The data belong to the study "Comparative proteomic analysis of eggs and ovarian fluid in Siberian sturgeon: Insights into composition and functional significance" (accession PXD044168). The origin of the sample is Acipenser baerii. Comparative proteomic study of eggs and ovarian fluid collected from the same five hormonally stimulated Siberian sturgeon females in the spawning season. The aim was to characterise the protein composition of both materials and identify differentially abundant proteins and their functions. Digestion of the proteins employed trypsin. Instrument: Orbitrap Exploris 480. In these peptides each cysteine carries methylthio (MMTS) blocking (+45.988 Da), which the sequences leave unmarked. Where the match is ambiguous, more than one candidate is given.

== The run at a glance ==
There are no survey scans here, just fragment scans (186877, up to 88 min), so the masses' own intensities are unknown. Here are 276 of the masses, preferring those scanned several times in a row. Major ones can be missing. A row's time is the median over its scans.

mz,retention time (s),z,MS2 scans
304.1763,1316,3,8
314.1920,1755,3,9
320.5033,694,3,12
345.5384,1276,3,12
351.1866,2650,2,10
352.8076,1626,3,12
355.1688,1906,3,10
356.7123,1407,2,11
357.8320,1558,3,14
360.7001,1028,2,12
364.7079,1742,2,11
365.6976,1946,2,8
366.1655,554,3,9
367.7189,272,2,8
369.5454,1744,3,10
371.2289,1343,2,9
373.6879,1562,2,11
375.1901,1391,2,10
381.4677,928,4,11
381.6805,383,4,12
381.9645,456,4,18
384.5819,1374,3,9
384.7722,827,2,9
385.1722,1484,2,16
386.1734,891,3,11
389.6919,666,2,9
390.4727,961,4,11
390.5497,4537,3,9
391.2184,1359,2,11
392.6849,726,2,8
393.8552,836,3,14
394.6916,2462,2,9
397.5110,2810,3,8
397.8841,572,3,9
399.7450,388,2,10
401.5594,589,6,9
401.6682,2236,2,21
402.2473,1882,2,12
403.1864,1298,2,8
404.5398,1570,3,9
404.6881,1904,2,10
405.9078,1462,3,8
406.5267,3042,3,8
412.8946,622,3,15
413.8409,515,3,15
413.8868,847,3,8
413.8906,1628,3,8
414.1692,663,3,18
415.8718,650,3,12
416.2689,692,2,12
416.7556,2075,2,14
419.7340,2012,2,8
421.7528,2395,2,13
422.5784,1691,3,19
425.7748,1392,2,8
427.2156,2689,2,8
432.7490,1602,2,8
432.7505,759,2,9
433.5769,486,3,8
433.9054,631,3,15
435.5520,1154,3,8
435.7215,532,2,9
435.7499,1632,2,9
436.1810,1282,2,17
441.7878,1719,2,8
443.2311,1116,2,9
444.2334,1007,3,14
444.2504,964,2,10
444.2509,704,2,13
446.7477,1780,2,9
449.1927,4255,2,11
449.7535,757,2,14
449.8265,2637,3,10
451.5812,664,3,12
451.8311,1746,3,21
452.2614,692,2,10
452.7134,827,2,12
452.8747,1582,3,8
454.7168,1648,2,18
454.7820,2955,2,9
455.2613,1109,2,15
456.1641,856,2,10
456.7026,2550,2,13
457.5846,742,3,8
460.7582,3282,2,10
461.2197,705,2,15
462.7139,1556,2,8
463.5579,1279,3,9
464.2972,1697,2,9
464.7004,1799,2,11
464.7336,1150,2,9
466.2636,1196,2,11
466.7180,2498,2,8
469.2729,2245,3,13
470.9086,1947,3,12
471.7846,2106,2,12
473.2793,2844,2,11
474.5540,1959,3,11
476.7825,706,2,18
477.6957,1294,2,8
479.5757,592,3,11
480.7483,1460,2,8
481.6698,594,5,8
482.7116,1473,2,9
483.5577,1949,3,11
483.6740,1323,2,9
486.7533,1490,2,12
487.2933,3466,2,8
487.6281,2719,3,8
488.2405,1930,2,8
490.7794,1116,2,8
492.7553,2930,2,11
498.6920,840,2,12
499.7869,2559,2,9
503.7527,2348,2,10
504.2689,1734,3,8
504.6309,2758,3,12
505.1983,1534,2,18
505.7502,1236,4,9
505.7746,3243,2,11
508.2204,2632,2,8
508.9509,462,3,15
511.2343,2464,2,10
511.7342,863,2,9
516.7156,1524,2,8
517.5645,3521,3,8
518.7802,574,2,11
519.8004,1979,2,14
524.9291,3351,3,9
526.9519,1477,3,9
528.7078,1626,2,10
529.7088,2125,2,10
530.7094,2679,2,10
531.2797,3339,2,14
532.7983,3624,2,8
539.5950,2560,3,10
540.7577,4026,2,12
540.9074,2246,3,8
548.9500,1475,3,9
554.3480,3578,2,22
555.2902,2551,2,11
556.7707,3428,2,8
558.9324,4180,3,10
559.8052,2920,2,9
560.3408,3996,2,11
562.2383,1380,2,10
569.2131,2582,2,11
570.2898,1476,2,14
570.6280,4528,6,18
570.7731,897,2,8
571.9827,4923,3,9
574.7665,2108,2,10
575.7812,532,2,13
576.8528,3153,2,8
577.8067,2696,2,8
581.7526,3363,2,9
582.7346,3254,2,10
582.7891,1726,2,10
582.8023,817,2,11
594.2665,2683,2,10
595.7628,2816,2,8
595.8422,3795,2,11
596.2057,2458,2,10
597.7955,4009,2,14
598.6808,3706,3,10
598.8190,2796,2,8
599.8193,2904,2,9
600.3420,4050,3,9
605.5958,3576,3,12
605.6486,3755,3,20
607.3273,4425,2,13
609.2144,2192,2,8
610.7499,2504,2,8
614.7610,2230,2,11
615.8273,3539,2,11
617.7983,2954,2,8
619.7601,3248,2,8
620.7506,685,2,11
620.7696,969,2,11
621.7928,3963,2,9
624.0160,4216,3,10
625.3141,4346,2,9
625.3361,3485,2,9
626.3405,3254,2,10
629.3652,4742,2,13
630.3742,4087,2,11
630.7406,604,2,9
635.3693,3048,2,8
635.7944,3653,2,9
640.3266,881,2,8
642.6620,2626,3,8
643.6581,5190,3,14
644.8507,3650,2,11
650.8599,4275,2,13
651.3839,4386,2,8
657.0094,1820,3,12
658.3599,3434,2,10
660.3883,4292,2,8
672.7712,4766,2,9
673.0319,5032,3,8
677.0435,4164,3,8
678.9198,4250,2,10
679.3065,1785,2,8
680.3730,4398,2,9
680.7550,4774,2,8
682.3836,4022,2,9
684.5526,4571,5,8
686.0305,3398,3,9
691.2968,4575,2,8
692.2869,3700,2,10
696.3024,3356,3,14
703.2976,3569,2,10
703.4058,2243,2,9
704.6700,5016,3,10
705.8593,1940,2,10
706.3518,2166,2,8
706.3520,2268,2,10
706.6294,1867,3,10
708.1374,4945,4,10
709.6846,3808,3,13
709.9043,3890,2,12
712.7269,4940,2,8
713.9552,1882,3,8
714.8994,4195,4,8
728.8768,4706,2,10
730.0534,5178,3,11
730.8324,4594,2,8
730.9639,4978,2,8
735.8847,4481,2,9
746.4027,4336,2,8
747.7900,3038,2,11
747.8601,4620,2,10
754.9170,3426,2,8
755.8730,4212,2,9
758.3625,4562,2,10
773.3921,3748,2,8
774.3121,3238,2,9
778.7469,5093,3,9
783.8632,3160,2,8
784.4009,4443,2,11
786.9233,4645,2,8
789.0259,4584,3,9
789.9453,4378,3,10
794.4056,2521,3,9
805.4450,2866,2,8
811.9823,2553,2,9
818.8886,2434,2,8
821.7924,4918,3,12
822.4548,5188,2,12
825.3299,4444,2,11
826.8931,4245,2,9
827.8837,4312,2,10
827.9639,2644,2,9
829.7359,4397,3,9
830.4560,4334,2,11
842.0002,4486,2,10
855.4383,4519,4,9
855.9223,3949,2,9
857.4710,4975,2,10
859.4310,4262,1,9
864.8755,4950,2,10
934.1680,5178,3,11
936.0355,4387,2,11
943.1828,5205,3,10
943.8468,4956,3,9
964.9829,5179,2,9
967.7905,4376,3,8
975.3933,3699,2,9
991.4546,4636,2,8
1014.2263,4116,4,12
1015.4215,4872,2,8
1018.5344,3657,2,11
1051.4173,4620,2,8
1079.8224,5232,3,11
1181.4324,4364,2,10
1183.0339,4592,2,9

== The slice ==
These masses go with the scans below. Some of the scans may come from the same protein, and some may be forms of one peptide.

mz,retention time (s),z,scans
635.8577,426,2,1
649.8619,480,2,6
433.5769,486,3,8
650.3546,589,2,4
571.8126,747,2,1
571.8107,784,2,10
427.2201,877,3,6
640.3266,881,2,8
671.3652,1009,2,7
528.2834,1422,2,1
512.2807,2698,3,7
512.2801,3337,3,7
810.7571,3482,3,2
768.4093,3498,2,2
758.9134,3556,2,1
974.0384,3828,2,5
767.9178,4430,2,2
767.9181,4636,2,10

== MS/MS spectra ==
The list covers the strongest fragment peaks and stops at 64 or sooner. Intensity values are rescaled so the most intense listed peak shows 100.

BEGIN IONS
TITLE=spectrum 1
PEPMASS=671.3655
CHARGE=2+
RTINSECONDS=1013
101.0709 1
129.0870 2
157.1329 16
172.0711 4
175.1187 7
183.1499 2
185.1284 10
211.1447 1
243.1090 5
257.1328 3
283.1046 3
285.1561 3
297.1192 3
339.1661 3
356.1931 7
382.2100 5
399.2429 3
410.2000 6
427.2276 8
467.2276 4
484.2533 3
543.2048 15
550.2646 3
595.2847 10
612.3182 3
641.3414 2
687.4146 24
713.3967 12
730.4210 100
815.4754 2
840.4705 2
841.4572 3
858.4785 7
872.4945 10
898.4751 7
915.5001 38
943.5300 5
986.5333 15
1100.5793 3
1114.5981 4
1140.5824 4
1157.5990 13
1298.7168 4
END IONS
Possible identities:
- ALGNAGQPSSIK[Carbamyl]R (confidence 0.90)
From: Vitellogenin-like (AOXY_G13922, A0AAD8G1Q3, Acipenser oxyrinchus)
Ions assigned:
- 175.1187: y1+
- 730.4210: y6+
- 858.4785: y7+
- 915.5001: y8+
- 986.5333: y9+
- 1100.5793: y10+
- 1157.5990: y11+
- 185.1284: b2+
- 356.1931: b4+
- 427.2276: b5+
- 484.2533: b6+
- 713.3967: y6-NH3+
- 840.4705: y7-H2O+
- 841.4572: y7-NH3+
- 898.4751: y8-NH3+
- 1140.5824: y11-NH3+
- 339.1661: b4-NH3+
- 410.2000: b5-NH3+
- 467.2276: b6-NH3+
- 595.2847: b7-NH3+
- 157.1329: a2+
- 172.0711: internal-GN
- 243.1090: internal-GNA
- 285.1561: internal-LGN
- 101.0709: immonium Q

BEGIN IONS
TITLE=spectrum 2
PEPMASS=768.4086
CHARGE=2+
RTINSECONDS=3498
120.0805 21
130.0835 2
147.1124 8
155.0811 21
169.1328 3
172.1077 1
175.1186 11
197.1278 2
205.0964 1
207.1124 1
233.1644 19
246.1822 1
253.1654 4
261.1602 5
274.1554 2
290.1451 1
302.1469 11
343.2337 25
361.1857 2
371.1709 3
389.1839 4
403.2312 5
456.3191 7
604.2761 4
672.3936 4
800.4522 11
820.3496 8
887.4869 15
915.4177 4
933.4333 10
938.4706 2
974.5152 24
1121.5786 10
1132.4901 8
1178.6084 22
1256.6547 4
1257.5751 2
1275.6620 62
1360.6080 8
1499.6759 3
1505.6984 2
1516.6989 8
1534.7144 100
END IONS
Possible identities:
- FLPGFSSGASQ[Deamidated]LPVK (confidence 0.98)
From: Vitellogenin-like (AOXY_G13922, A0AAD8G1Q3, Acipenser oxyrinchus)
Ions assigned:
- 147.1124: y1+
- 246.1822: y2+
- 343.2337: y3+
- 456.3191: y4+
- 672.3936: y6+
- 800.4522: y8+
- 887.4869: y9+
- 974.5152: y10+
- 1121.5786: y11+
- 1178.6084: y12+
- 1275.6620: y13+
- 261.1602: b2+
- 233.1644: a2+
- 155.0811: internal-PG
- 169.1328: internal-PV-CO
- 197.1278: internal-PV
- 205.0964: internal-GF
- 389.1839: internal-PGFS
- 120.0805: immonium F

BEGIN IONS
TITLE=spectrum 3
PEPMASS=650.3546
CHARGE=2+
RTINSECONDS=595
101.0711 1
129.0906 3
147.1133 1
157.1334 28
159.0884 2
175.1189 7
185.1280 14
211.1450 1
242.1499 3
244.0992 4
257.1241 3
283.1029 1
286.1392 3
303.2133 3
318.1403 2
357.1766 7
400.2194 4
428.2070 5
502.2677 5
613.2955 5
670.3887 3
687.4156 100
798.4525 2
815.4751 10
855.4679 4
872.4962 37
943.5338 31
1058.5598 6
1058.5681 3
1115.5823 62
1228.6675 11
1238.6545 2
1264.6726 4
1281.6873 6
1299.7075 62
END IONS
Compared with scan 1, the neutral mass is about 42.02 Da lighter. Recurring here: scan 1's b2+ and y1+. Moved by the same mass: that scan's y10+ to 1058.5598, y11+ to 1115.5823.
Possible identities:
- ALGN[Deamidated]AGQPSSIKR (confidence 0.99)
From: Vitellogenin-like (AOXY_G13922, A0AAD8G1Q3, Acipenser oxyrinchus)
Ions assigned:
- 175.1189: y1+
- 303.2133: y2+
- 687.4156: y6+
- 815.4751: y7+
- 872.4962: y8+
- 943.5338: y9+
- 1058.5598: y10+
- 1115.5823: y11+
- 1228.6675: y12+
- 185.1280: b2+
- 242.1499: b3+
- 357.1766: b4+
- 613.2955: b7+
- 670.3887: y6-NH3+
- 798.4525: y7-NH3+
- 855.4679: y8-NH3+
- 157.1334: a2+
- 1299.7075: prec+
- 257.1241: internal-AGQ
- 286.1392: internal-LGN[Deamidated]
- 101.0711: immonium Q

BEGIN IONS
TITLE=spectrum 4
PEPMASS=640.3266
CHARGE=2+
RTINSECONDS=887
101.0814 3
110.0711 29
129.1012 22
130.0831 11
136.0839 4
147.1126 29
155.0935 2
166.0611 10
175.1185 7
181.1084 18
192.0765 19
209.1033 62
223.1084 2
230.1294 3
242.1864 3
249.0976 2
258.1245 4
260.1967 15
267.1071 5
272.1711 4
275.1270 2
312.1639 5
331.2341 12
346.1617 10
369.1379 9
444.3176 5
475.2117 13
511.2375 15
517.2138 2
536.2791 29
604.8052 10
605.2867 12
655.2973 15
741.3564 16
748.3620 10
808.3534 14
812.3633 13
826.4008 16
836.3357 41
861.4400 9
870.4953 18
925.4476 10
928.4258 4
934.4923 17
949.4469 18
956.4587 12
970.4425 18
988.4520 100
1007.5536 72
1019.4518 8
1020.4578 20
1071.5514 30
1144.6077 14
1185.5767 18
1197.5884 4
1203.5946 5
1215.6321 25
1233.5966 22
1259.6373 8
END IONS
Possible identities:
- AHHEDM[Oxidation]VLALK (confidence 0.99)
From: Vitellogenin-like (AOXY_G13922, A0AAD8G1Q3, Acipenser oxyrinchus)
Ions assigned:
- 147.1126: y1+
- 260.1967: y2+
- 331.2341: y3+
- 444.3176: y4+
- 934.4923: y8+
- 1071.5514: y9+
- 536.2791: y9++
- 604.8052: y10++
- 209.1033: b2+
- 346.1617: b3+
- 369.1379: b6++
- 836.3357: b7+
- 1020.4578: b9+
- 129.1012: y1-H2O+
- 242.1864: y2-H2O+
- 870.4953: y8-CH4SO+
- 1007.5536: y9-CH4SO+
- 1144.6077: y10-CH4SO+
- 956.4587: b9-CH4SO+
- 181.1084: a2+
- 110.0711: immonium H

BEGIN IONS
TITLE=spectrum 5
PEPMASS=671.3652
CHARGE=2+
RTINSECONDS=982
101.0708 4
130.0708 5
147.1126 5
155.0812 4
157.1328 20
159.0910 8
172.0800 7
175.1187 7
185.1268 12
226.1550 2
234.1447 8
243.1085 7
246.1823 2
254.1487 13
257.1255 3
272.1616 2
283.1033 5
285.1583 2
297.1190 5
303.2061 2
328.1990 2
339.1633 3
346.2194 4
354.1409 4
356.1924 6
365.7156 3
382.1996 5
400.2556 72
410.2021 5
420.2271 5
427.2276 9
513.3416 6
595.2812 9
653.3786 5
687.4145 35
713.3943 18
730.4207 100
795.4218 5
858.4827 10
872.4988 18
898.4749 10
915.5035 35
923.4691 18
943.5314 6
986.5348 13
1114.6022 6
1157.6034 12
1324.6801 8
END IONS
Same precursor as scan 1. The peaks in common include scan 1's b4+, b5+, y1+, y6+, y7+, y8+, y9+ and y11+.
Possible identities:
- ALGNAGQPSSIK[Carbamyl]R (confidence 0.90)
From: Vitellogenin-like (AOXY_G13922, A0AAD8G1Q3, Acipenser oxyrinchus)
Ions assigned:
- 175.1187: y1+
- 346.2194: y2+
- 730.4207: y6+
- 365.7156: y6++
- 858.4827: y7+
- 915.5035: y8+
- 986.5348: y9+
- 1157.6034: y11+
- 185.1268: b2+
- 356.1924: b4+
- 427.2276: b5+
- 713.3943: y6-NH3+
- 898.4749: y8-NH3+
- 339.1633: b4-NH3+
- 410.2021: b5-NH3+
- 595.2812: b7-NH3+
- 157.1328: a2+
- 328.1990: a4+
- 243.1085: internal-GNA
- 257.1255: internal-AGQ
- 101.0708: immonium Q

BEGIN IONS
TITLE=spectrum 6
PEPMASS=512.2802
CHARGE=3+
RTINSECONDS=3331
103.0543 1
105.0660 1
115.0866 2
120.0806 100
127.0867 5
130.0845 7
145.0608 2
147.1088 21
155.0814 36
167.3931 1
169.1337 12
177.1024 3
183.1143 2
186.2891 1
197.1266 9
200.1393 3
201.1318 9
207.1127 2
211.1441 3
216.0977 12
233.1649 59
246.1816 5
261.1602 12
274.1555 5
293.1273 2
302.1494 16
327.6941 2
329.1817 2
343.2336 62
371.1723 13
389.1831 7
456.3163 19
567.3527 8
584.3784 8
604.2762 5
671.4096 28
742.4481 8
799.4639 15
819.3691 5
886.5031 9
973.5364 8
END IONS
Against scan 2, the neutral mass is about 0.98 Da lighter. Recurring here: scan 2's b2+, y2+, y3+ and y4+. Shifted by that mass: that scan's y6+ to 671.4096, y8+ to 799.4639, y9+ to 886.5031, y10+ to 973.5364.
Possible identities:
- FLPGFSSGASQLPVK (confidence 0.99)
From: Vitellogenin-like (AOXY_G13922, A0AAD8G1Q3, Acipenser oxyrinchus)
Ions assigned:
- 246.1816: y2+
- 343.2336: y3+
- 456.3163: y4+
- 584.3784: y5+
- 671.4096: y6+
- 742.4481: y7+
- 799.4639: y8+
- 886.5031: y9+
- 973.5364: y10+
- 261.1602: b2+
- 130.0845: y1-NH3+
- 567.3527: y5-NH3+
- 327.6941: y6-NH3++
- 233.1649: a2+
- 127.0867: internal-PG-CO
- 145.0608: internal-SG
- 155.0814: internal-PG
- 169.1337: internal-PV-CO
- 197.1266: internal-PV
- 211.1441: internal-LP
- 216.0977: internal-SQ
- 302.1494: internal-PGF
- 329.1817: internal-SQL
- 389.1831: internal-PGFS
- 120.0806: immonium F

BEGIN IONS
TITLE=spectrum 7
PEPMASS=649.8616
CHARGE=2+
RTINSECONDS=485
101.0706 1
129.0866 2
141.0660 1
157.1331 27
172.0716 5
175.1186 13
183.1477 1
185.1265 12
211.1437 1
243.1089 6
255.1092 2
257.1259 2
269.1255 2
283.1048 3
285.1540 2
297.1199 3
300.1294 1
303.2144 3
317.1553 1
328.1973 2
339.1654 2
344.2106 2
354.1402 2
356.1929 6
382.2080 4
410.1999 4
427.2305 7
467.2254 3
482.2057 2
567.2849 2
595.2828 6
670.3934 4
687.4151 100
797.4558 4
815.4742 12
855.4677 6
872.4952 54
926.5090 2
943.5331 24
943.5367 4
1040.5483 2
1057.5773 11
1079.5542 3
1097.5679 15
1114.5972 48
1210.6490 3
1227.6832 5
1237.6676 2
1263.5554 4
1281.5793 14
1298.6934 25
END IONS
Against scan 3, this peptide measures about 0.99 Da lighter. The peaks in common include that scan's b2+, y1+, y2+, y6+, y7+, y8+ and y9+. Moved by the same mass: scan 3's b4+ to 356.1929, y10+ to 1057.5773, y11+ to 1114.5972, y12+ to 1227.6832.
Possible identities:
- ALGNAGQPSSIKR (confidence 0.99)
From: Vitellogenin-like (AOXY_G13922, A0AAD8G1Q3, Acipenser oxyrinchus)
Ions assigned:
- 175.1186: y1+
- 303.2144: y2+
- 687.4151: y6+
- 344.2106: y6++
- 815.4742: y7+
- 872.4952: y8+
- 943.5331: y9+
- 1057.5773: y10+
- 1114.5972: y11+
- 1227.6832: y12+
- 185.1265: b2+
- 356.1929: b4+
- 427.2305: b5+
- 670.3934: y6-NH3+
- 797.4558: y7-H2O+
- 855.4677: y8-NH3+
- 926.5090: y9-NH3+
- 1040.5483: y10-NH3+
- 1097.5679: y11-NH3+
- 1210.6490: y12-NH3+
- 339.1654: b4-NH3+
- 410.1999: b5-NH3+
- 467.2254: b6-NH3+
- 595.2828: b7-NH3+
- 157.1331: a2+
- 328.1973: a4+
- 172.0716: internal-GN
- 243.1089: internal-GNA
- 257.1259: internal-AGQ
- 285.1540: internal-LGN
- 300.1294: internal-GNAG
- 101.0706: immonium Q

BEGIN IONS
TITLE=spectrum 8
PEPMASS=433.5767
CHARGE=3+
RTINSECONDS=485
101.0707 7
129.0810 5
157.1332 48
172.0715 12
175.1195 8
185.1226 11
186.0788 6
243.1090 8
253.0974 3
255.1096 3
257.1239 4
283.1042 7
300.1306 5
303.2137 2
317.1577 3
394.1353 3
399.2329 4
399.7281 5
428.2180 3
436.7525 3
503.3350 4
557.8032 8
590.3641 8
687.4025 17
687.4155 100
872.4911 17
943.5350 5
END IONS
Same neutral mass as scan 7, at another charge and at about the same time. Shared peaks include scan 7's y1+, y2+, y6+, y8+ and y9+.
Possible identities:
- ALGNAGQPSSIKR (confidence 0.99)
From: Vitellogenin-like (AOXY_G13922, A0AAD8G1Q3, Acipenser oxyrinchus)
Ions assigned:
- 175.1195: y1+
- 303.2137: y2+
- 503.3350: y4+
- 590.3641: y5+
- 687.4155: y6+
- 872.4911: y8+
- 436.7525: y8++
- 943.5350: y9+
- 557.8032: y11++
- 399.2329: y7-H2O++
- 399.7281: y7-NH3++
- 157.1332: a2+
- 172.0715: internal-GN
- 243.1090: internal-GNA
- 257.1239: internal-AGQ
- 300.1306: internal-GNAG
- 101.0707: immonium Q

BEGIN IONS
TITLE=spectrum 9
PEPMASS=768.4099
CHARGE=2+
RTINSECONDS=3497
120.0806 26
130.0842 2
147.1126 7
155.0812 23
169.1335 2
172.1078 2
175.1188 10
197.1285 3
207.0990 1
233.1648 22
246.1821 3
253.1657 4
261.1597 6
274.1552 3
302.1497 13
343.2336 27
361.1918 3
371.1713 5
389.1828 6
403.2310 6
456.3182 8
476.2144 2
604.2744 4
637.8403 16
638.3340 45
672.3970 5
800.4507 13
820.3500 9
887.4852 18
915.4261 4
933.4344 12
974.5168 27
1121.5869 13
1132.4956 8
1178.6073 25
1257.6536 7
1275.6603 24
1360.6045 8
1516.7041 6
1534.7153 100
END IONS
The same precursor as scan 2 and at about the same time. Shared peaks include scan 2's y4+, y6+, y8+, y9+, y10+, y11+, y12+ and y13+.
Possible identities:
- FLPGFSSGASQ[Deamidated]LPVK (confidence 0.98)
From: Vitellogenin-like (AOXY_G13922, A0AAD8G1Q3, Acipenser oxyrinchus)
Ions assigned:
- 147.1126: y1+
- 246.1821: y2+
- 343.2336: y3+
- 456.3182: y4+
- 672.3970: y6+
- 800.4507: y8+
- 887.4852: y9+
- 974.5168: y10+
- 1121.5869: y11+
- 1178.6073: y12+
- 1275.6603: y13+
- 638.3340: y13++
- 261.1597: b2+
- 130.0842: y1-NH3+
- 1257.6536: y13-H2O+
- 233.1648: a2+
- 155.0812: internal-PG
- 169.1335: internal-PV-CO
- 197.1285: internal-PV
- 302.1497: internal-PGF
- 389.1828: internal-PGFS
- 476.2144: internal-PGFSS
- 120.0806: immonium F

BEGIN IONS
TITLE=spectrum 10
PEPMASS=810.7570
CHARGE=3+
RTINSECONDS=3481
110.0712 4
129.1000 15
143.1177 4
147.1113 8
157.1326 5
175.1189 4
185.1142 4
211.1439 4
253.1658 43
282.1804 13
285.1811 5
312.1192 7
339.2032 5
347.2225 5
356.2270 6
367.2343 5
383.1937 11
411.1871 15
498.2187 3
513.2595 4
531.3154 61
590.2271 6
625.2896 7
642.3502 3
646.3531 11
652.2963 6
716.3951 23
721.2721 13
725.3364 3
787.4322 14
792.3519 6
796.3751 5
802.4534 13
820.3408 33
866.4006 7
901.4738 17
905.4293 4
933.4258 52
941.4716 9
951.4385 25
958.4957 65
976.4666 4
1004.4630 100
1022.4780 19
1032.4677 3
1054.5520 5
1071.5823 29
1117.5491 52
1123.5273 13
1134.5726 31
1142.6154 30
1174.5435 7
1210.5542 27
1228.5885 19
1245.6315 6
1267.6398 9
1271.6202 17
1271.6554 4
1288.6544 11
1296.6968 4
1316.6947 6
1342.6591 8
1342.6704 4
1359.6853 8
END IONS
Possible identities:
- AHHEDMVLALK[Carbamyl]ALGNAGQPSSIK (confidence 0.90)
From: Vitellogenin-like (AOXY_G13922, A0AAD8G1Q3, Acipenser oxyrinchus)
Ions assigned:
- 147.1113: y1+
- 531.3154: y5+
- 716.3951: y7+
- 787.4322: y8+
- 901.4738: y9+
- 958.4957: y10+
- 1071.5823: y11+
- 1142.6154: y12+
- 590.2271: b5+
- 721.2721: b6+
- 820.3408: b7+
- 933.4258: b8+
- 1004.4630: b9+
- 1117.5491: b10+
- 1288.6544: b11+
- 1359.6853: b12+
- 642.3502: y6-NH3+
- 941.4716: y10-NH3+
- 1054.5520: y11-NH3+
- 1296.6968: y13-NH3+
- 1271.6202: b11-NH3+
- 1342.6591: b12-NH3+
- 792.3519: a7+
- 905.4293: a8+
- 976.4666: a9+
- 356.2270: internal-ALK[Carbamyl]
- 110.0712: immonium H

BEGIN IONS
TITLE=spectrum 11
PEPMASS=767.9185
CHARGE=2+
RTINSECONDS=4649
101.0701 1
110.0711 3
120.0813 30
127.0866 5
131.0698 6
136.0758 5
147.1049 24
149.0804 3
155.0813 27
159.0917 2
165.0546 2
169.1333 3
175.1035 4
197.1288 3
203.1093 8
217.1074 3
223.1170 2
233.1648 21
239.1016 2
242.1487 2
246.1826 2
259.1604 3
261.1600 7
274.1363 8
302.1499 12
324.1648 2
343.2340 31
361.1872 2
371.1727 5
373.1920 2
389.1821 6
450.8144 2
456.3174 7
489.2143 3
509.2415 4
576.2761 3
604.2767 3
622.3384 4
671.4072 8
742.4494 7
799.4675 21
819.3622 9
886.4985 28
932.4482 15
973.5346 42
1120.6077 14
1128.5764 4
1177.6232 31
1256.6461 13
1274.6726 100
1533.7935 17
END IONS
Same neutral mass as scan 6, at another charge, but 22 min later. The peaks in common include that scan's y2+, y3+, y4+, y6+, y7+, y8+, y9+ and y10+.
Possible identities:
- FLPGFSSGASQLPVK (confidence 0.99)
From: Vitellogenin-like (AOXY_G13922, A0AAD8G1Q3, Acipenser oxyrinchus)
Ions assigned:
- 246.1826: y2+
- 343.2340: y3+
- 456.3174: y4+
- 671.4072: y6+
- 742.4494: y7+
- 799.4675: y8+
- 886.4985: y9+
- 973.5346: y10+
- 1120.6077: y11+
- 1177.6232: y12+
- 1274.6726: y13+
- 261.1600: b2+
- 233.1648: a2+
- 127.0866: internal-PG-CO
- 155.0813: internal-PG
- 169.1333: internal-PV-CO
- 197.1288: internal-PV
- 242.1487: internal-QL
- 302.1499: internal-PGF
- 389.1821: internal-PGFS
- 101.0701: immonium Q
- 120.0813: immonium F

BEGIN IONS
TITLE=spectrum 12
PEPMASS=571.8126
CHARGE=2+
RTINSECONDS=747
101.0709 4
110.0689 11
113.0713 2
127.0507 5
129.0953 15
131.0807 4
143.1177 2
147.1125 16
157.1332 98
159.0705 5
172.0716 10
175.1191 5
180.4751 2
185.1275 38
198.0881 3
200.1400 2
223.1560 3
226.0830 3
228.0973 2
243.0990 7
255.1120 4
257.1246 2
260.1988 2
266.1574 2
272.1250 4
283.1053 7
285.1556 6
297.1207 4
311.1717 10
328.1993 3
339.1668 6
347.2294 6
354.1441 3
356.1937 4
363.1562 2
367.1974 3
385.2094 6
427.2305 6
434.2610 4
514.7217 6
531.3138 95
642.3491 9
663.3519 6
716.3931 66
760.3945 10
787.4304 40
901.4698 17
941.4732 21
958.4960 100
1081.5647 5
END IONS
Relative to scan 8, the neutral mass is about 156.10 Da lighter. Moved by the same mass: that scan's y2+ to 147.1125 (y1+ here), y4+ to 347.2294 (y3+ here), y5+ to 434.2610 (y4+ here), y6+ to 531.3138 (y5+ here), y8+ to 716.3931 (y7+ here).
Possible identities:
- ALGNAGQPSSIK (confidence 0.99)
From: Vitellogenin-like (AOXY_G13922, A0AAD8G1Q3, Acipenser oxyrinchus)
Ions assigned:
- 147.1125: y1+
- 260.1988: y2+
- 347.2294: y3+
- 434.2610: y4+
- 531.3138: y5+
- 716.3931: y7+
- 787.4304: y8+
- 901.4698: y9+
- 958.4960: y10+
- 185.1275: b2+
- 356.1937: b4+
- 427.2305: b5+
- 642.3491: y6-NH3+
- 385.2094: y8-H2O++
- 941.4732: y10-NH3+
- 339.1668: b4-NH3+
- 157.1332: a2+
- 328.1993: a4+
- 172.0716: internal-GN
- 257.1246: internal-AGQ
- 272.1250: internal-PSS
- 285.1556: internal-LGN
- 101.0709: immonium Q

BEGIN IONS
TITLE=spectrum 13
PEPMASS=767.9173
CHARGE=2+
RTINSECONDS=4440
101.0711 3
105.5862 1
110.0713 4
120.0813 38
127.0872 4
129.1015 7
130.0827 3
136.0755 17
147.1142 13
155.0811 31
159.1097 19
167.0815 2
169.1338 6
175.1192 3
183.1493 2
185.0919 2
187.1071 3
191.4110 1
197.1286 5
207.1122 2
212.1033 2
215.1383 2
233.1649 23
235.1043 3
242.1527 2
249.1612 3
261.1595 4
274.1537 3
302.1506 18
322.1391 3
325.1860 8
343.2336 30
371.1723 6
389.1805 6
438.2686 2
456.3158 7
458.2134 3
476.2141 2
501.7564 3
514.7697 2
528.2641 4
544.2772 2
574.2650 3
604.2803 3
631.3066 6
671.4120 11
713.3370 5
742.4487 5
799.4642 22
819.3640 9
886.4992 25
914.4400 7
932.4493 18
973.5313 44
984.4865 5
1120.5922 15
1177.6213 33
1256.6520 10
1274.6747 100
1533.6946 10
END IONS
The same neutral mass as scan 6, in a different charge state, but 18 min later. Shared peaks include scan 6's b2+, y3+, y4+, y6+, y7+, y8+, y9+ and y10+.
Possible identities:
- FLPGFSSGASQLPVK (confidence 0.99)
From: Vitellogenin-like (AOXY_G13922, A0AAD8G1Q3, Acipenser oxyrinchus)
Ions assigned:
- 147.1142: y1+
- 343.2336: y3+
- 456.3158: y4+
- 671.4120: y6+
- 742.4487: y7+
- 799.4642: y8+
- 886.4992: y9+
- 973.5313: y10+
- 1120.5922: y11+
- 1177.6213: y12+
- 1274.6747: y13+
- 261.1595: b2+
- 129.1015: y1-H2O+
- 1256.6520: y13-H2O+
- 233.1649: a2+
- 127.0872: internal-PG-CO
- 155.0811: internal-PG
- 169.1338: internal-PV-CO
- 197.1286: internal-PV
- 302.1506: internal-PGF
- 322.1391: internal-FSS
- 389.1805: internal-PGFS
- 438.2686: internal-QLPV
- 476.2141: internal-PGFSS
- 101.0711: immonium Q
- 120.0813: immonium F

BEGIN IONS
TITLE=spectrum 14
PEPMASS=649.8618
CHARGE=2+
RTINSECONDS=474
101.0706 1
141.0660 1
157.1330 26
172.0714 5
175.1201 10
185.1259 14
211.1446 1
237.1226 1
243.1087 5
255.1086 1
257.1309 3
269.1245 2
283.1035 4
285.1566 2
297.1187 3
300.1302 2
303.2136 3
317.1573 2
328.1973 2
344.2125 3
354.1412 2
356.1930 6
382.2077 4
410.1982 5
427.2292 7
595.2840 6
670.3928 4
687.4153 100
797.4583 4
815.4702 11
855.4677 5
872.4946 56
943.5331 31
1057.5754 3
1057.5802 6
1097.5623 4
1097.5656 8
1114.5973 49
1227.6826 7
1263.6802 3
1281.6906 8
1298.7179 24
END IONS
Same precursor as scan 7 and at about the same time. Recurring here: that scan's y6+, y6++, y7+, y8+, y9+, y10+, y11+ and y12+.
Possible identities:
- ALGNAGQPSSIKR (confidence 0.99)
From: Vitellogenin-like (AOXY_G13922, A0AAD8G1Q3, Acipenser oxyrinchus)
Ions assigned:
- 175.1201: y1+
- 303.2136: y2+
- 687.4153: y6+
- 344.2125: y6++
- 815.4702: y7+
- 872.4946: y8+
- 943.5331: y9+
- 1057.5754: y10+
- 1114.5973: y11+
- 1227.6826: y12+
- 185.1259: b2+
- 356.1930: b4+
- 427.2292: b5+
- 670.3928: y6-NH3+
- 797.4583: y7-H2O+
- 855.4677: y8-NH3+
- 1097.5656: y11-NH3+
- 595.2840: b7-NH3+
- 157.1330: a2+
- 328.1973: a4+
- 1298.7179: prec+
- 172.0714: internal-GN
- 243.1087: internal-GNA
- 285.1566: internal-LGN
- 300.1302: internal-GNAG
- 101.0706: immonium Q

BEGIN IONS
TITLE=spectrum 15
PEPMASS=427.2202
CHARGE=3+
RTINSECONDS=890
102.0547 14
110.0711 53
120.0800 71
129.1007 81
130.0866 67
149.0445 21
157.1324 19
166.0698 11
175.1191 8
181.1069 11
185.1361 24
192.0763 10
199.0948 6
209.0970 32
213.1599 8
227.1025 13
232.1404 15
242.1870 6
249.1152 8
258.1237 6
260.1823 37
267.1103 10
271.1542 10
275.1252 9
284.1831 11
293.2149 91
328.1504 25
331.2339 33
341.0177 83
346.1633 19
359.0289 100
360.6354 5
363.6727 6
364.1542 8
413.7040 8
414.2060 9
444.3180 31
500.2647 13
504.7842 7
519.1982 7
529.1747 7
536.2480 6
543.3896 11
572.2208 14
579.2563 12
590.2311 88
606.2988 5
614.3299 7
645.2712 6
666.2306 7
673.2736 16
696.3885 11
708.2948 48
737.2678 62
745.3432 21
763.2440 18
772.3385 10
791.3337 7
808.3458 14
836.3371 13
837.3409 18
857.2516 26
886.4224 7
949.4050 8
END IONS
The same neutral mass as scan 4, at another charge and at about the same time. Recurring here: scan 4's b3+, b7+, y3+ and y4+.
Possible identities:
- AHHEDM[Oxidation]VLALK (confidence 0.99)
From: Vitellogenin-like (AOXY_G13922, A0AAD8G1Q3, Acipenser oxyrinchus)
Ions assigned:
- 331.2339: y3+
- 444.3180: y4+
- 543.3896: y5+
- 346.1633: b3+
- 590.2311: b5+
- 737.2678: b6+
- 836.3371: b7+
- 129.1007: y1-H2O+
- 130.0866: y1-NH3+
- 242.1870: y2-H2O+
- 328.1504: b3-H2O+
- 572.2208: b5-H2O+
- 673.2736: b6-CH4SO+
- 772.3385: b7-CH4SO+
- 181.1069: a2+
- 808.3458: a7+
- 519.1982: internal-HHED
- 529.1747: internal-HEDM[Oxidation]
- 102.0547: immonium E
- 110.0711: immonium H

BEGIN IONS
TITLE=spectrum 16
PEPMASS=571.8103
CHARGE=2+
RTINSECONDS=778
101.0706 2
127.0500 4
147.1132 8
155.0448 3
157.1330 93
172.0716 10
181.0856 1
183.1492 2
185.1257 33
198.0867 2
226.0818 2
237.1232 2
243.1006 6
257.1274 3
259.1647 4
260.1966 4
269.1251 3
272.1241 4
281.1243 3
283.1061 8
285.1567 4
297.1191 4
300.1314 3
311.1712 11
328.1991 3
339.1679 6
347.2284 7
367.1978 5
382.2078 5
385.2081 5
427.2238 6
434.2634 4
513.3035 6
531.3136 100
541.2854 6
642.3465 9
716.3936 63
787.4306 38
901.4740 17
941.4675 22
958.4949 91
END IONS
The same precursor as scan 12. The peaks in common include that scan's y2+, y3+, y4+, y5+, y7+, y8+, y9+ and y10+.
Possible identities:
- ALGNAGQPSSIK (confidence 0.99)
From: Vitellogenin-like (AOXY_G13922, A0AAD8G1Q3, Acipenser oxyrinchus)
Ions assigned:
- 147.1132: y1+
- 260.1966: y2+
- 347.2284: y3+
- 434.2634: y4+
- 531.3136: y5+
- 716.3936: y7+
- 787.4306: y8+
- 901.4740: y9+
- 958.4949: y10+
- 185.1257: b2+
- 513.3035: y5-H2O+
- 642.3465: y6-NH3+
- 941.4675: y10-NH3+
- 339.1679: b4-NH3+
- 157.1330: a2+
- 172.0716: internal-GN
- 272.1241: internal-PSS
- 285.1567: internal-LGN
- 300.1314: internal-GNAG
- 385.2081: internal-PSSI
- 101.0706: immonium Q

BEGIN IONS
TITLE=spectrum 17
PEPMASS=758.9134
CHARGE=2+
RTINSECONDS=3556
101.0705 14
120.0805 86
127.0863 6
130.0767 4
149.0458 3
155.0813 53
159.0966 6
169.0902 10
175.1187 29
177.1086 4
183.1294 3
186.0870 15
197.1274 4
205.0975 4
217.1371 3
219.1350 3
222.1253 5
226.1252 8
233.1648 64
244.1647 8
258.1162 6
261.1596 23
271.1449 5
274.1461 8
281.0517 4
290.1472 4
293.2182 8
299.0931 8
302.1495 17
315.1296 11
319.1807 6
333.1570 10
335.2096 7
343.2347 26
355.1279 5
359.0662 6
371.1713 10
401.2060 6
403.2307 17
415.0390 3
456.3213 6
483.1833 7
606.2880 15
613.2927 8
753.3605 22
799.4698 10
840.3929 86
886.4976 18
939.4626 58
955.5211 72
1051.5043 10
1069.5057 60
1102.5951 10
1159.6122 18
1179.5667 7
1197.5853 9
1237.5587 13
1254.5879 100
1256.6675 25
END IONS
Relative to scan 6, the neutral mass is about 18.01 Da lighter. Recurring here: scan 6's b2+, y3+, y4+, y8+ and y9+. Moved by the same mass: that scan's y10+ to 955.5211.
Possible identities:
- FLPGFS[Dehydrated]SGASQLPVK (confidence 0.90)
From: Vitellogenin-like (AOXY_G13922, A0AAD8G1Q3, Acipenser oxyrinchus)
Ions assigned:
- 343.2347: y3+
- 456.3213: y4+
- 799.4698: y8+
- 886.4976: y9+
- 955.5211: y10+
- 1102.5951: y11+
- 1159.6122: y12+
- 1256.6675: y13+
- 261.1596: b2+
- 233.1648: a2+
- 302.1495: internal-PGF
- 371.1713: internal-PGFS[Dehydrated]
- 101.0705: immonium Q
- 120.0805: immonium F

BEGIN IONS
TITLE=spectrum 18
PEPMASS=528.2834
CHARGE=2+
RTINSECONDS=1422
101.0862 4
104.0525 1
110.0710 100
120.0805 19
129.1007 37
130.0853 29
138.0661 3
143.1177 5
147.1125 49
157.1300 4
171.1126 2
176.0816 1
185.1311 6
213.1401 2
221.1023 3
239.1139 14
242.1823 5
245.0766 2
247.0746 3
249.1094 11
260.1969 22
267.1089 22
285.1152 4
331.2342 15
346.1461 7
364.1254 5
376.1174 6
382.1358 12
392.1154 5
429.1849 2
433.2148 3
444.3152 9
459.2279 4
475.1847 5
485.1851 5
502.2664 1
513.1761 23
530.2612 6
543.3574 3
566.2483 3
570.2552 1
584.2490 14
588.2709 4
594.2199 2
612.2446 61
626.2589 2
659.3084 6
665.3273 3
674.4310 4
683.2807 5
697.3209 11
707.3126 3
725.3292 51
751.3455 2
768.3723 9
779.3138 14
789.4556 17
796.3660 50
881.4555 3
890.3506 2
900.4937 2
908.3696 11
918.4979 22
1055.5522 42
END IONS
Relative to scan 4, the neutral mass is about 224.09 Da lighter. The peaks in common include scan 4's y1+, y2+, y3+ and y4+. Shifted by that mass: that scan's b7+ to 612.2446 (b5+ here), b9+ to 796.3660 (b7+ here).
Possible identities:
- HEDMVLALK (confidence 0.99)
From: Vitellogenin-like (AOXY_G13922, A0AAD8G1Q3, Acipenser oxyrinchus)
Ions assigned:
- 147.1125: y1+
- 260.1969: y2+
- 331.2342: y3+
- 444.3152: y4+
- 674.4310: y6+
- 789.4556: y7+
- 918.4979: y8+
- 267.1089: b2+
- 382.1358: b3+
- 513.1761: b4+
- 612.2446: b5+
- 725.3292: b6+
- 796.3660: b7+
- 129.1007: y1-H2O+
- 130.0853: y1-NH3+
- 900.4937: y8-H2O+
- 364.1254: b3-H2O+
- 707.3126: b6-H2O+
- 239.1139: a2+
- 485.1851: a4+
- 584.2490: a5+
- 768.3723: a7+
- 1055.5522: prec+
- 245.0766: internal-ED
- 247.0746: internal-DM
- 346.1461: internal-DMV
- 376.1174: internal-EDM
- 459.2279: internal-DMVL
- 475.1847: internal-EDMV
- 104.0525: immonium M
- 110.0710: immonium H

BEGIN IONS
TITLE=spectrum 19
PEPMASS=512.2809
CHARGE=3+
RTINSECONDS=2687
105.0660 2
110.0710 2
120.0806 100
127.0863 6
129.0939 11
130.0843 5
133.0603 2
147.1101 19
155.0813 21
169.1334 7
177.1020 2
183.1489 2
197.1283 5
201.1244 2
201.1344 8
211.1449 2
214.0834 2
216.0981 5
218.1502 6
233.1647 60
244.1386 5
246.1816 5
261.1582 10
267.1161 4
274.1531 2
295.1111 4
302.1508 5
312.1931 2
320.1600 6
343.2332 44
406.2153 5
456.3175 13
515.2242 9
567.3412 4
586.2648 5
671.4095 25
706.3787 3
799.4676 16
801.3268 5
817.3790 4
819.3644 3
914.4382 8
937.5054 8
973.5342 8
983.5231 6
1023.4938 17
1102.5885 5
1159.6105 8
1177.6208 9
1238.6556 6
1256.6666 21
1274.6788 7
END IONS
The same neutral mass as scan 13, in a different charge state, but 29 min earlier. Shared peaks include scan 13's y1+, y3+, y4+, y6+, y8+, y10+, y12+ and y13+.
Possible identities:
- FLPGFSSGASQLPVK (confidence 0.99)
From: Vitellogenin-like (AOXY_G13922, A0AAD8G1Q3, Acipenser oxyrinchus)
Ions assigned:
- 147.1101: y1+
- 246.1816: y2+
- 343.2332: y3+
- 456.3175: y4+
- 671.4095: y6+
- 799.4676: y8+
- 973.5342: y10+
- 1177.6208: y12+
- 1274.6788: y13+
- 261.1582: b2+
- 130.0843: y1-NH3+
- 1102.5885: y11-H2O+
- 1159.6105: y12-H2O+
- 1256.6666: y13-H2O+
- 233.1647: a2+
- 127.0863: internal-PG-CO
- 155.0813: internal-PG
- 169.1334: internal-PV-CO
- 183.1489: internal-LP-CO
- 197.1283: internal-PV
- 211.1449: internal-LP
- 216.0981: internal-SQ
- 302.1508: internal-PGF
- 120.0806: immonium F

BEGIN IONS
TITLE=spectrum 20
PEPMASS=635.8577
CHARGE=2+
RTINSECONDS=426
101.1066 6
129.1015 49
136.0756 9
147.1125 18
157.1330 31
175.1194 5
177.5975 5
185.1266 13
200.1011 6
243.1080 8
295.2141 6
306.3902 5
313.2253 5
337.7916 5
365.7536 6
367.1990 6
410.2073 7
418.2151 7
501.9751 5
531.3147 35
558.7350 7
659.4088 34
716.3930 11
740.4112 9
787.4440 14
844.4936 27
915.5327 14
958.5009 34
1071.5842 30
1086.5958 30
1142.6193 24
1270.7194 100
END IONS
Against scan 12, this peptide measures about 128.09 Da heavier. The peaks in common include scan 12's y1+, y5+, y7+, y8+ and y10+. Shifted by that mass: scan 12's b2+ to 313.2253 (b3+ here).
Possible identities:
- KALGNAGQPSSIK (confidence 0.99)
From: Vitellogenin-like (AOXY_G13922, A0AAD8G1Q3, Acipenser oxyrinchus)
Ions assigned:
- 147.1125: y1+
- 531.3147: y5+
- 716.3930: y7+
- 787.4440: y8+
- 958.5009: y10+
- 1071.5842: y11+
- 1142.6193: y12+
- 313.2253: b3+
- 740.4112: b8+
- 129.1015: y1-H2O+
- 295.2141: b3-H2O+
- 101.1066: a1+
- 1270.7194: prec+
- 243.1080: internal-GNA

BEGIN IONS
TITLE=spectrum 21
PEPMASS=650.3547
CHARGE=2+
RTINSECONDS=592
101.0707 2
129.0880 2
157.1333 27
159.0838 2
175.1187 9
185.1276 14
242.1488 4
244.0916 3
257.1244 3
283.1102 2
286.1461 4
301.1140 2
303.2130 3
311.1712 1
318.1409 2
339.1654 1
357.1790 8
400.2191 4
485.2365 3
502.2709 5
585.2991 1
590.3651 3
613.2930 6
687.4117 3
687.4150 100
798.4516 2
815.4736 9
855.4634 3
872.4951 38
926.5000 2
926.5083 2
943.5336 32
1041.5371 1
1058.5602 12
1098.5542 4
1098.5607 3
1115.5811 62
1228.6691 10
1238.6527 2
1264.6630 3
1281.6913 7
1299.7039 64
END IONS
The same precursor as scan 3 and at about the same time. Recurring here: that scan's y2+, y6+, y7+, y8+, y9+, y10+, y11+ and y12+.
Possible identities:
- ALGN[Deamidated]AGQPSSIKR (confidence 0.99)
From: Vitellogenin-like (AOXY_G13922, A0AAD8G1Q3, Acipenser oxyrinchus)
Ions assigned:
- 175.1187: y1+
- 303.2130: y2+
- 590.3651: y5+
- 687.4150: y6+
- 815.4736: y7+
- 872.4951: y8+
- 943.5336: y9+
- 1058.5602: y10+
- 1115.5811: y11+
- 1228.6691: y12+
- 185.1276: b2+
- 242.1488: b3+
- 357.1790: b4+
- 485.2365: b6+
- 613.2930: b7+
- 798.4516: y7-NH3+
- 855.4634: y8-NH3+
- 926.5083: y9-NH3+
- 1041.5371: y10-NH3+
- 1098.5542: y11-NH3+
- 339.1654: b4-H2O+
- 157.1333: a2+
- 585.2991: a7+
- 1299.7039: prec+
- 244.0916: internal-GN[Deamidated]A
- 257.1244: internal-AGQ
- 301.1140: internal-GN[Deamidated]AG
- 101.0707: immonium Q

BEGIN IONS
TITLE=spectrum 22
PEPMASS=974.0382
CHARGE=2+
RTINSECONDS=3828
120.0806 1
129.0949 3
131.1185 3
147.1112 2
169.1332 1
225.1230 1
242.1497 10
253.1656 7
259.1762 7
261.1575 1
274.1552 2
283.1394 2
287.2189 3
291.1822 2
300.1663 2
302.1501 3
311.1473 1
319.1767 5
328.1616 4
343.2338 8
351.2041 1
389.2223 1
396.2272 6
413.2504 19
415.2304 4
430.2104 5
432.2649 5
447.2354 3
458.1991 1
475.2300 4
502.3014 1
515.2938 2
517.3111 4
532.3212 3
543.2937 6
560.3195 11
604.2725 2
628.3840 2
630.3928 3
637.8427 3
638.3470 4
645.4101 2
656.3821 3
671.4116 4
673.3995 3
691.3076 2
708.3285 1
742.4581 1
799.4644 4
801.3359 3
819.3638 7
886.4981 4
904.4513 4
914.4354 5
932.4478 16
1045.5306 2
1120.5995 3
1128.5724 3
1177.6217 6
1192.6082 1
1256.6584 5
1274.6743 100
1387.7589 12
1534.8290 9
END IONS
Against scan 11, the neutral mass is about 412.24 Da heavier. The peaks in common include scan 11's y3+, y6+, y8+, y9+, y11+, y12+ and y13+. Shifted by that mass: that scan's b2+ to 673.3995 (b5+ here).
Possible identities:
- IQK[Carbamyl]FLPGFSSGASQLPVK (confidence 0.90)
From: Vitellogenin-like (AOXY_G13922, A0AAD8G1Q3, Acipenser oxyrinchus)
Ions assigned:
- 147.1112: y1+
- 343.2338: y3+
- 671.4116: y6+
- 799.4644: y8+
- 886.4981: y9+
- 1120.5995: y11+
- 1177.6217: y12+
- 1274.6743: y13+
- 637.8427: y13++
- 1387.7589: y14+
- 1534.8290: y15+
- 242.1497: b2+
- 413.2504: b3+
- 560.3195: b4+
- 673.3995: b5+
- 1256.6584: y13-H2O+
- 225.1230: b2-NH3+
- 396.2272: b3-NH3+
- 543.2937: b4-NH3+
- 656.3821: b5-NH3+
- 532.3212: a4+
- 645.4101: a5+
- 261.1575: internal-FL
- 291.1822: internal-K[Carbamyl]F-CO
- 300.1663: internal-QK[Carbamyl]
- 302.1501: internal-PGF
- 319.1767: internal-K[Carbamyl]F
- 447.2354: internal-QK[Carbamyl]F
- 120.0806: immonium F

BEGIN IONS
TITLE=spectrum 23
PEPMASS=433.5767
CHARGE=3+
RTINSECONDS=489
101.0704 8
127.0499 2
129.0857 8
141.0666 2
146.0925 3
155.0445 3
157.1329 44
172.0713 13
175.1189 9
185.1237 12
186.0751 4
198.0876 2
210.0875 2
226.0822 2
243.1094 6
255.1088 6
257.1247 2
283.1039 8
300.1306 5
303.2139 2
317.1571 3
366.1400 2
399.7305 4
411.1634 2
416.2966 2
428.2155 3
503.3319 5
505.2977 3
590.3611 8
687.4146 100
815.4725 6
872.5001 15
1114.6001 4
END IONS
The same precursor as scan 8 and at about the same time. Recurring here: that scan's y1+, y2+, y4+, y5+, y6+ and y8+.
Possible identities:
- ALGNAGQPSSIKR (confidence 0.99)
From: Vitellogenin-like (AOXY_G13922, A0AAD8G1Q3, Acipenser oxyrinchus)
Ions assigned:
- 175.1189: y1+
- 303.2139: y2+
- 416.2966: y3+
- 503.3319: y4+
- 590.3611: y5+
- 687.4146: y6+
- 815.4725: y7+
- 872.5001: y8+
- 1114.6001: y11+
- 399.7305: y7-NH3++
- 157.1329: a2+
- 172.0713: internal-GN
- 243.1094: internal-GNA
- 257.1247: internal-AGQ
- 300.1306: internal-GNAG
- 101.0704: immonium Q

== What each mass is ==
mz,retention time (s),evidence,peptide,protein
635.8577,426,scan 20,KALGNAGQPSSIK,Vitellogenin-like (A0AAD8G1Q3)
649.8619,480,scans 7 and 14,ALGNAGQPSSIKR,Vitellogenin-like (A0AAD8G1Q3)
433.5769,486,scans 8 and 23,ALGNAGQPSSIKR,Vitellogenin-like (A0AAD8G1Q3)
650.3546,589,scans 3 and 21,ALGN[Deamidated]AGQPSSIKR,Vitellogenin-like (A0AAD8G1Q3)
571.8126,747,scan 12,ALGNAGQPSSIK,Vitellogenin-like (A0AAD8G1Q3)
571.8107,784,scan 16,ALGNAGQPSSIK,Vitellogenin-like (A0AAD8G1Q3)
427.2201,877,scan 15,AHHEDM[Oxidation]VLALK,Vitellogenin-like (A0AAD8G1Q3)
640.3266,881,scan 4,AHHEDM[Oxidation]VLALK,Vitellogenin-like (A0AAD8G1Q3)
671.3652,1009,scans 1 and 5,ALGNAGQPSSIK[Carbamyl]R,Vitellogenin-like (A0AAD8G1Q3)
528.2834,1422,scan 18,HEDMVLALK,Vitellogenin-like (A0AAD8G1Q3)
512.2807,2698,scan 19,FLPGFSSGASQLPVK,Vitellogenin-like (A0AAD8G1Q3)
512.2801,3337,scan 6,FLPGFSSGASQLPVK,Vitellogenin-like (A0AAD8G1Q3)
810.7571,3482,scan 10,AHHEDMVLALK[Carbamyl]ALGNAGQPSSIK,Vitellogenin-like (A0AAD8G1Q3)
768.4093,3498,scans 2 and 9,FLPGFSSGASQ[Deamidated]LPVK,Vitellogenin-like (A0AAD8G1Q3)
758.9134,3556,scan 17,FLPGFS[Dehydrated]SGASQLPVK,Vitellogenin-like (A0AAD8G1Q3)
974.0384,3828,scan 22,IQK[Carbamyl]FLPGFSSGASQLPVK,Vitellogenin-like (A0AAD8G1Q3)
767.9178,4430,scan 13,FLPGFSSGASQLPVK,Vitellogenin-like (A0AAD8G1Q3)
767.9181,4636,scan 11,FLPGFSSGASQLPVK,Vitellogenin-like (A0AAD8G1Q3)

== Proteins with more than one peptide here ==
- Scans 1, 2, 3, 4, 5, 6, 7, 8, 9, 10, 11, 12, 13, 14, 15, 16, 17, 18, 19, 20, 21, 22 and 23: 8 peptides of Vitellogenin-like (AOXY_G13922, A0AAD8G1Q3, Acipenser oxyrinchus). These scans cover residues 472-513 of its 1749 residues.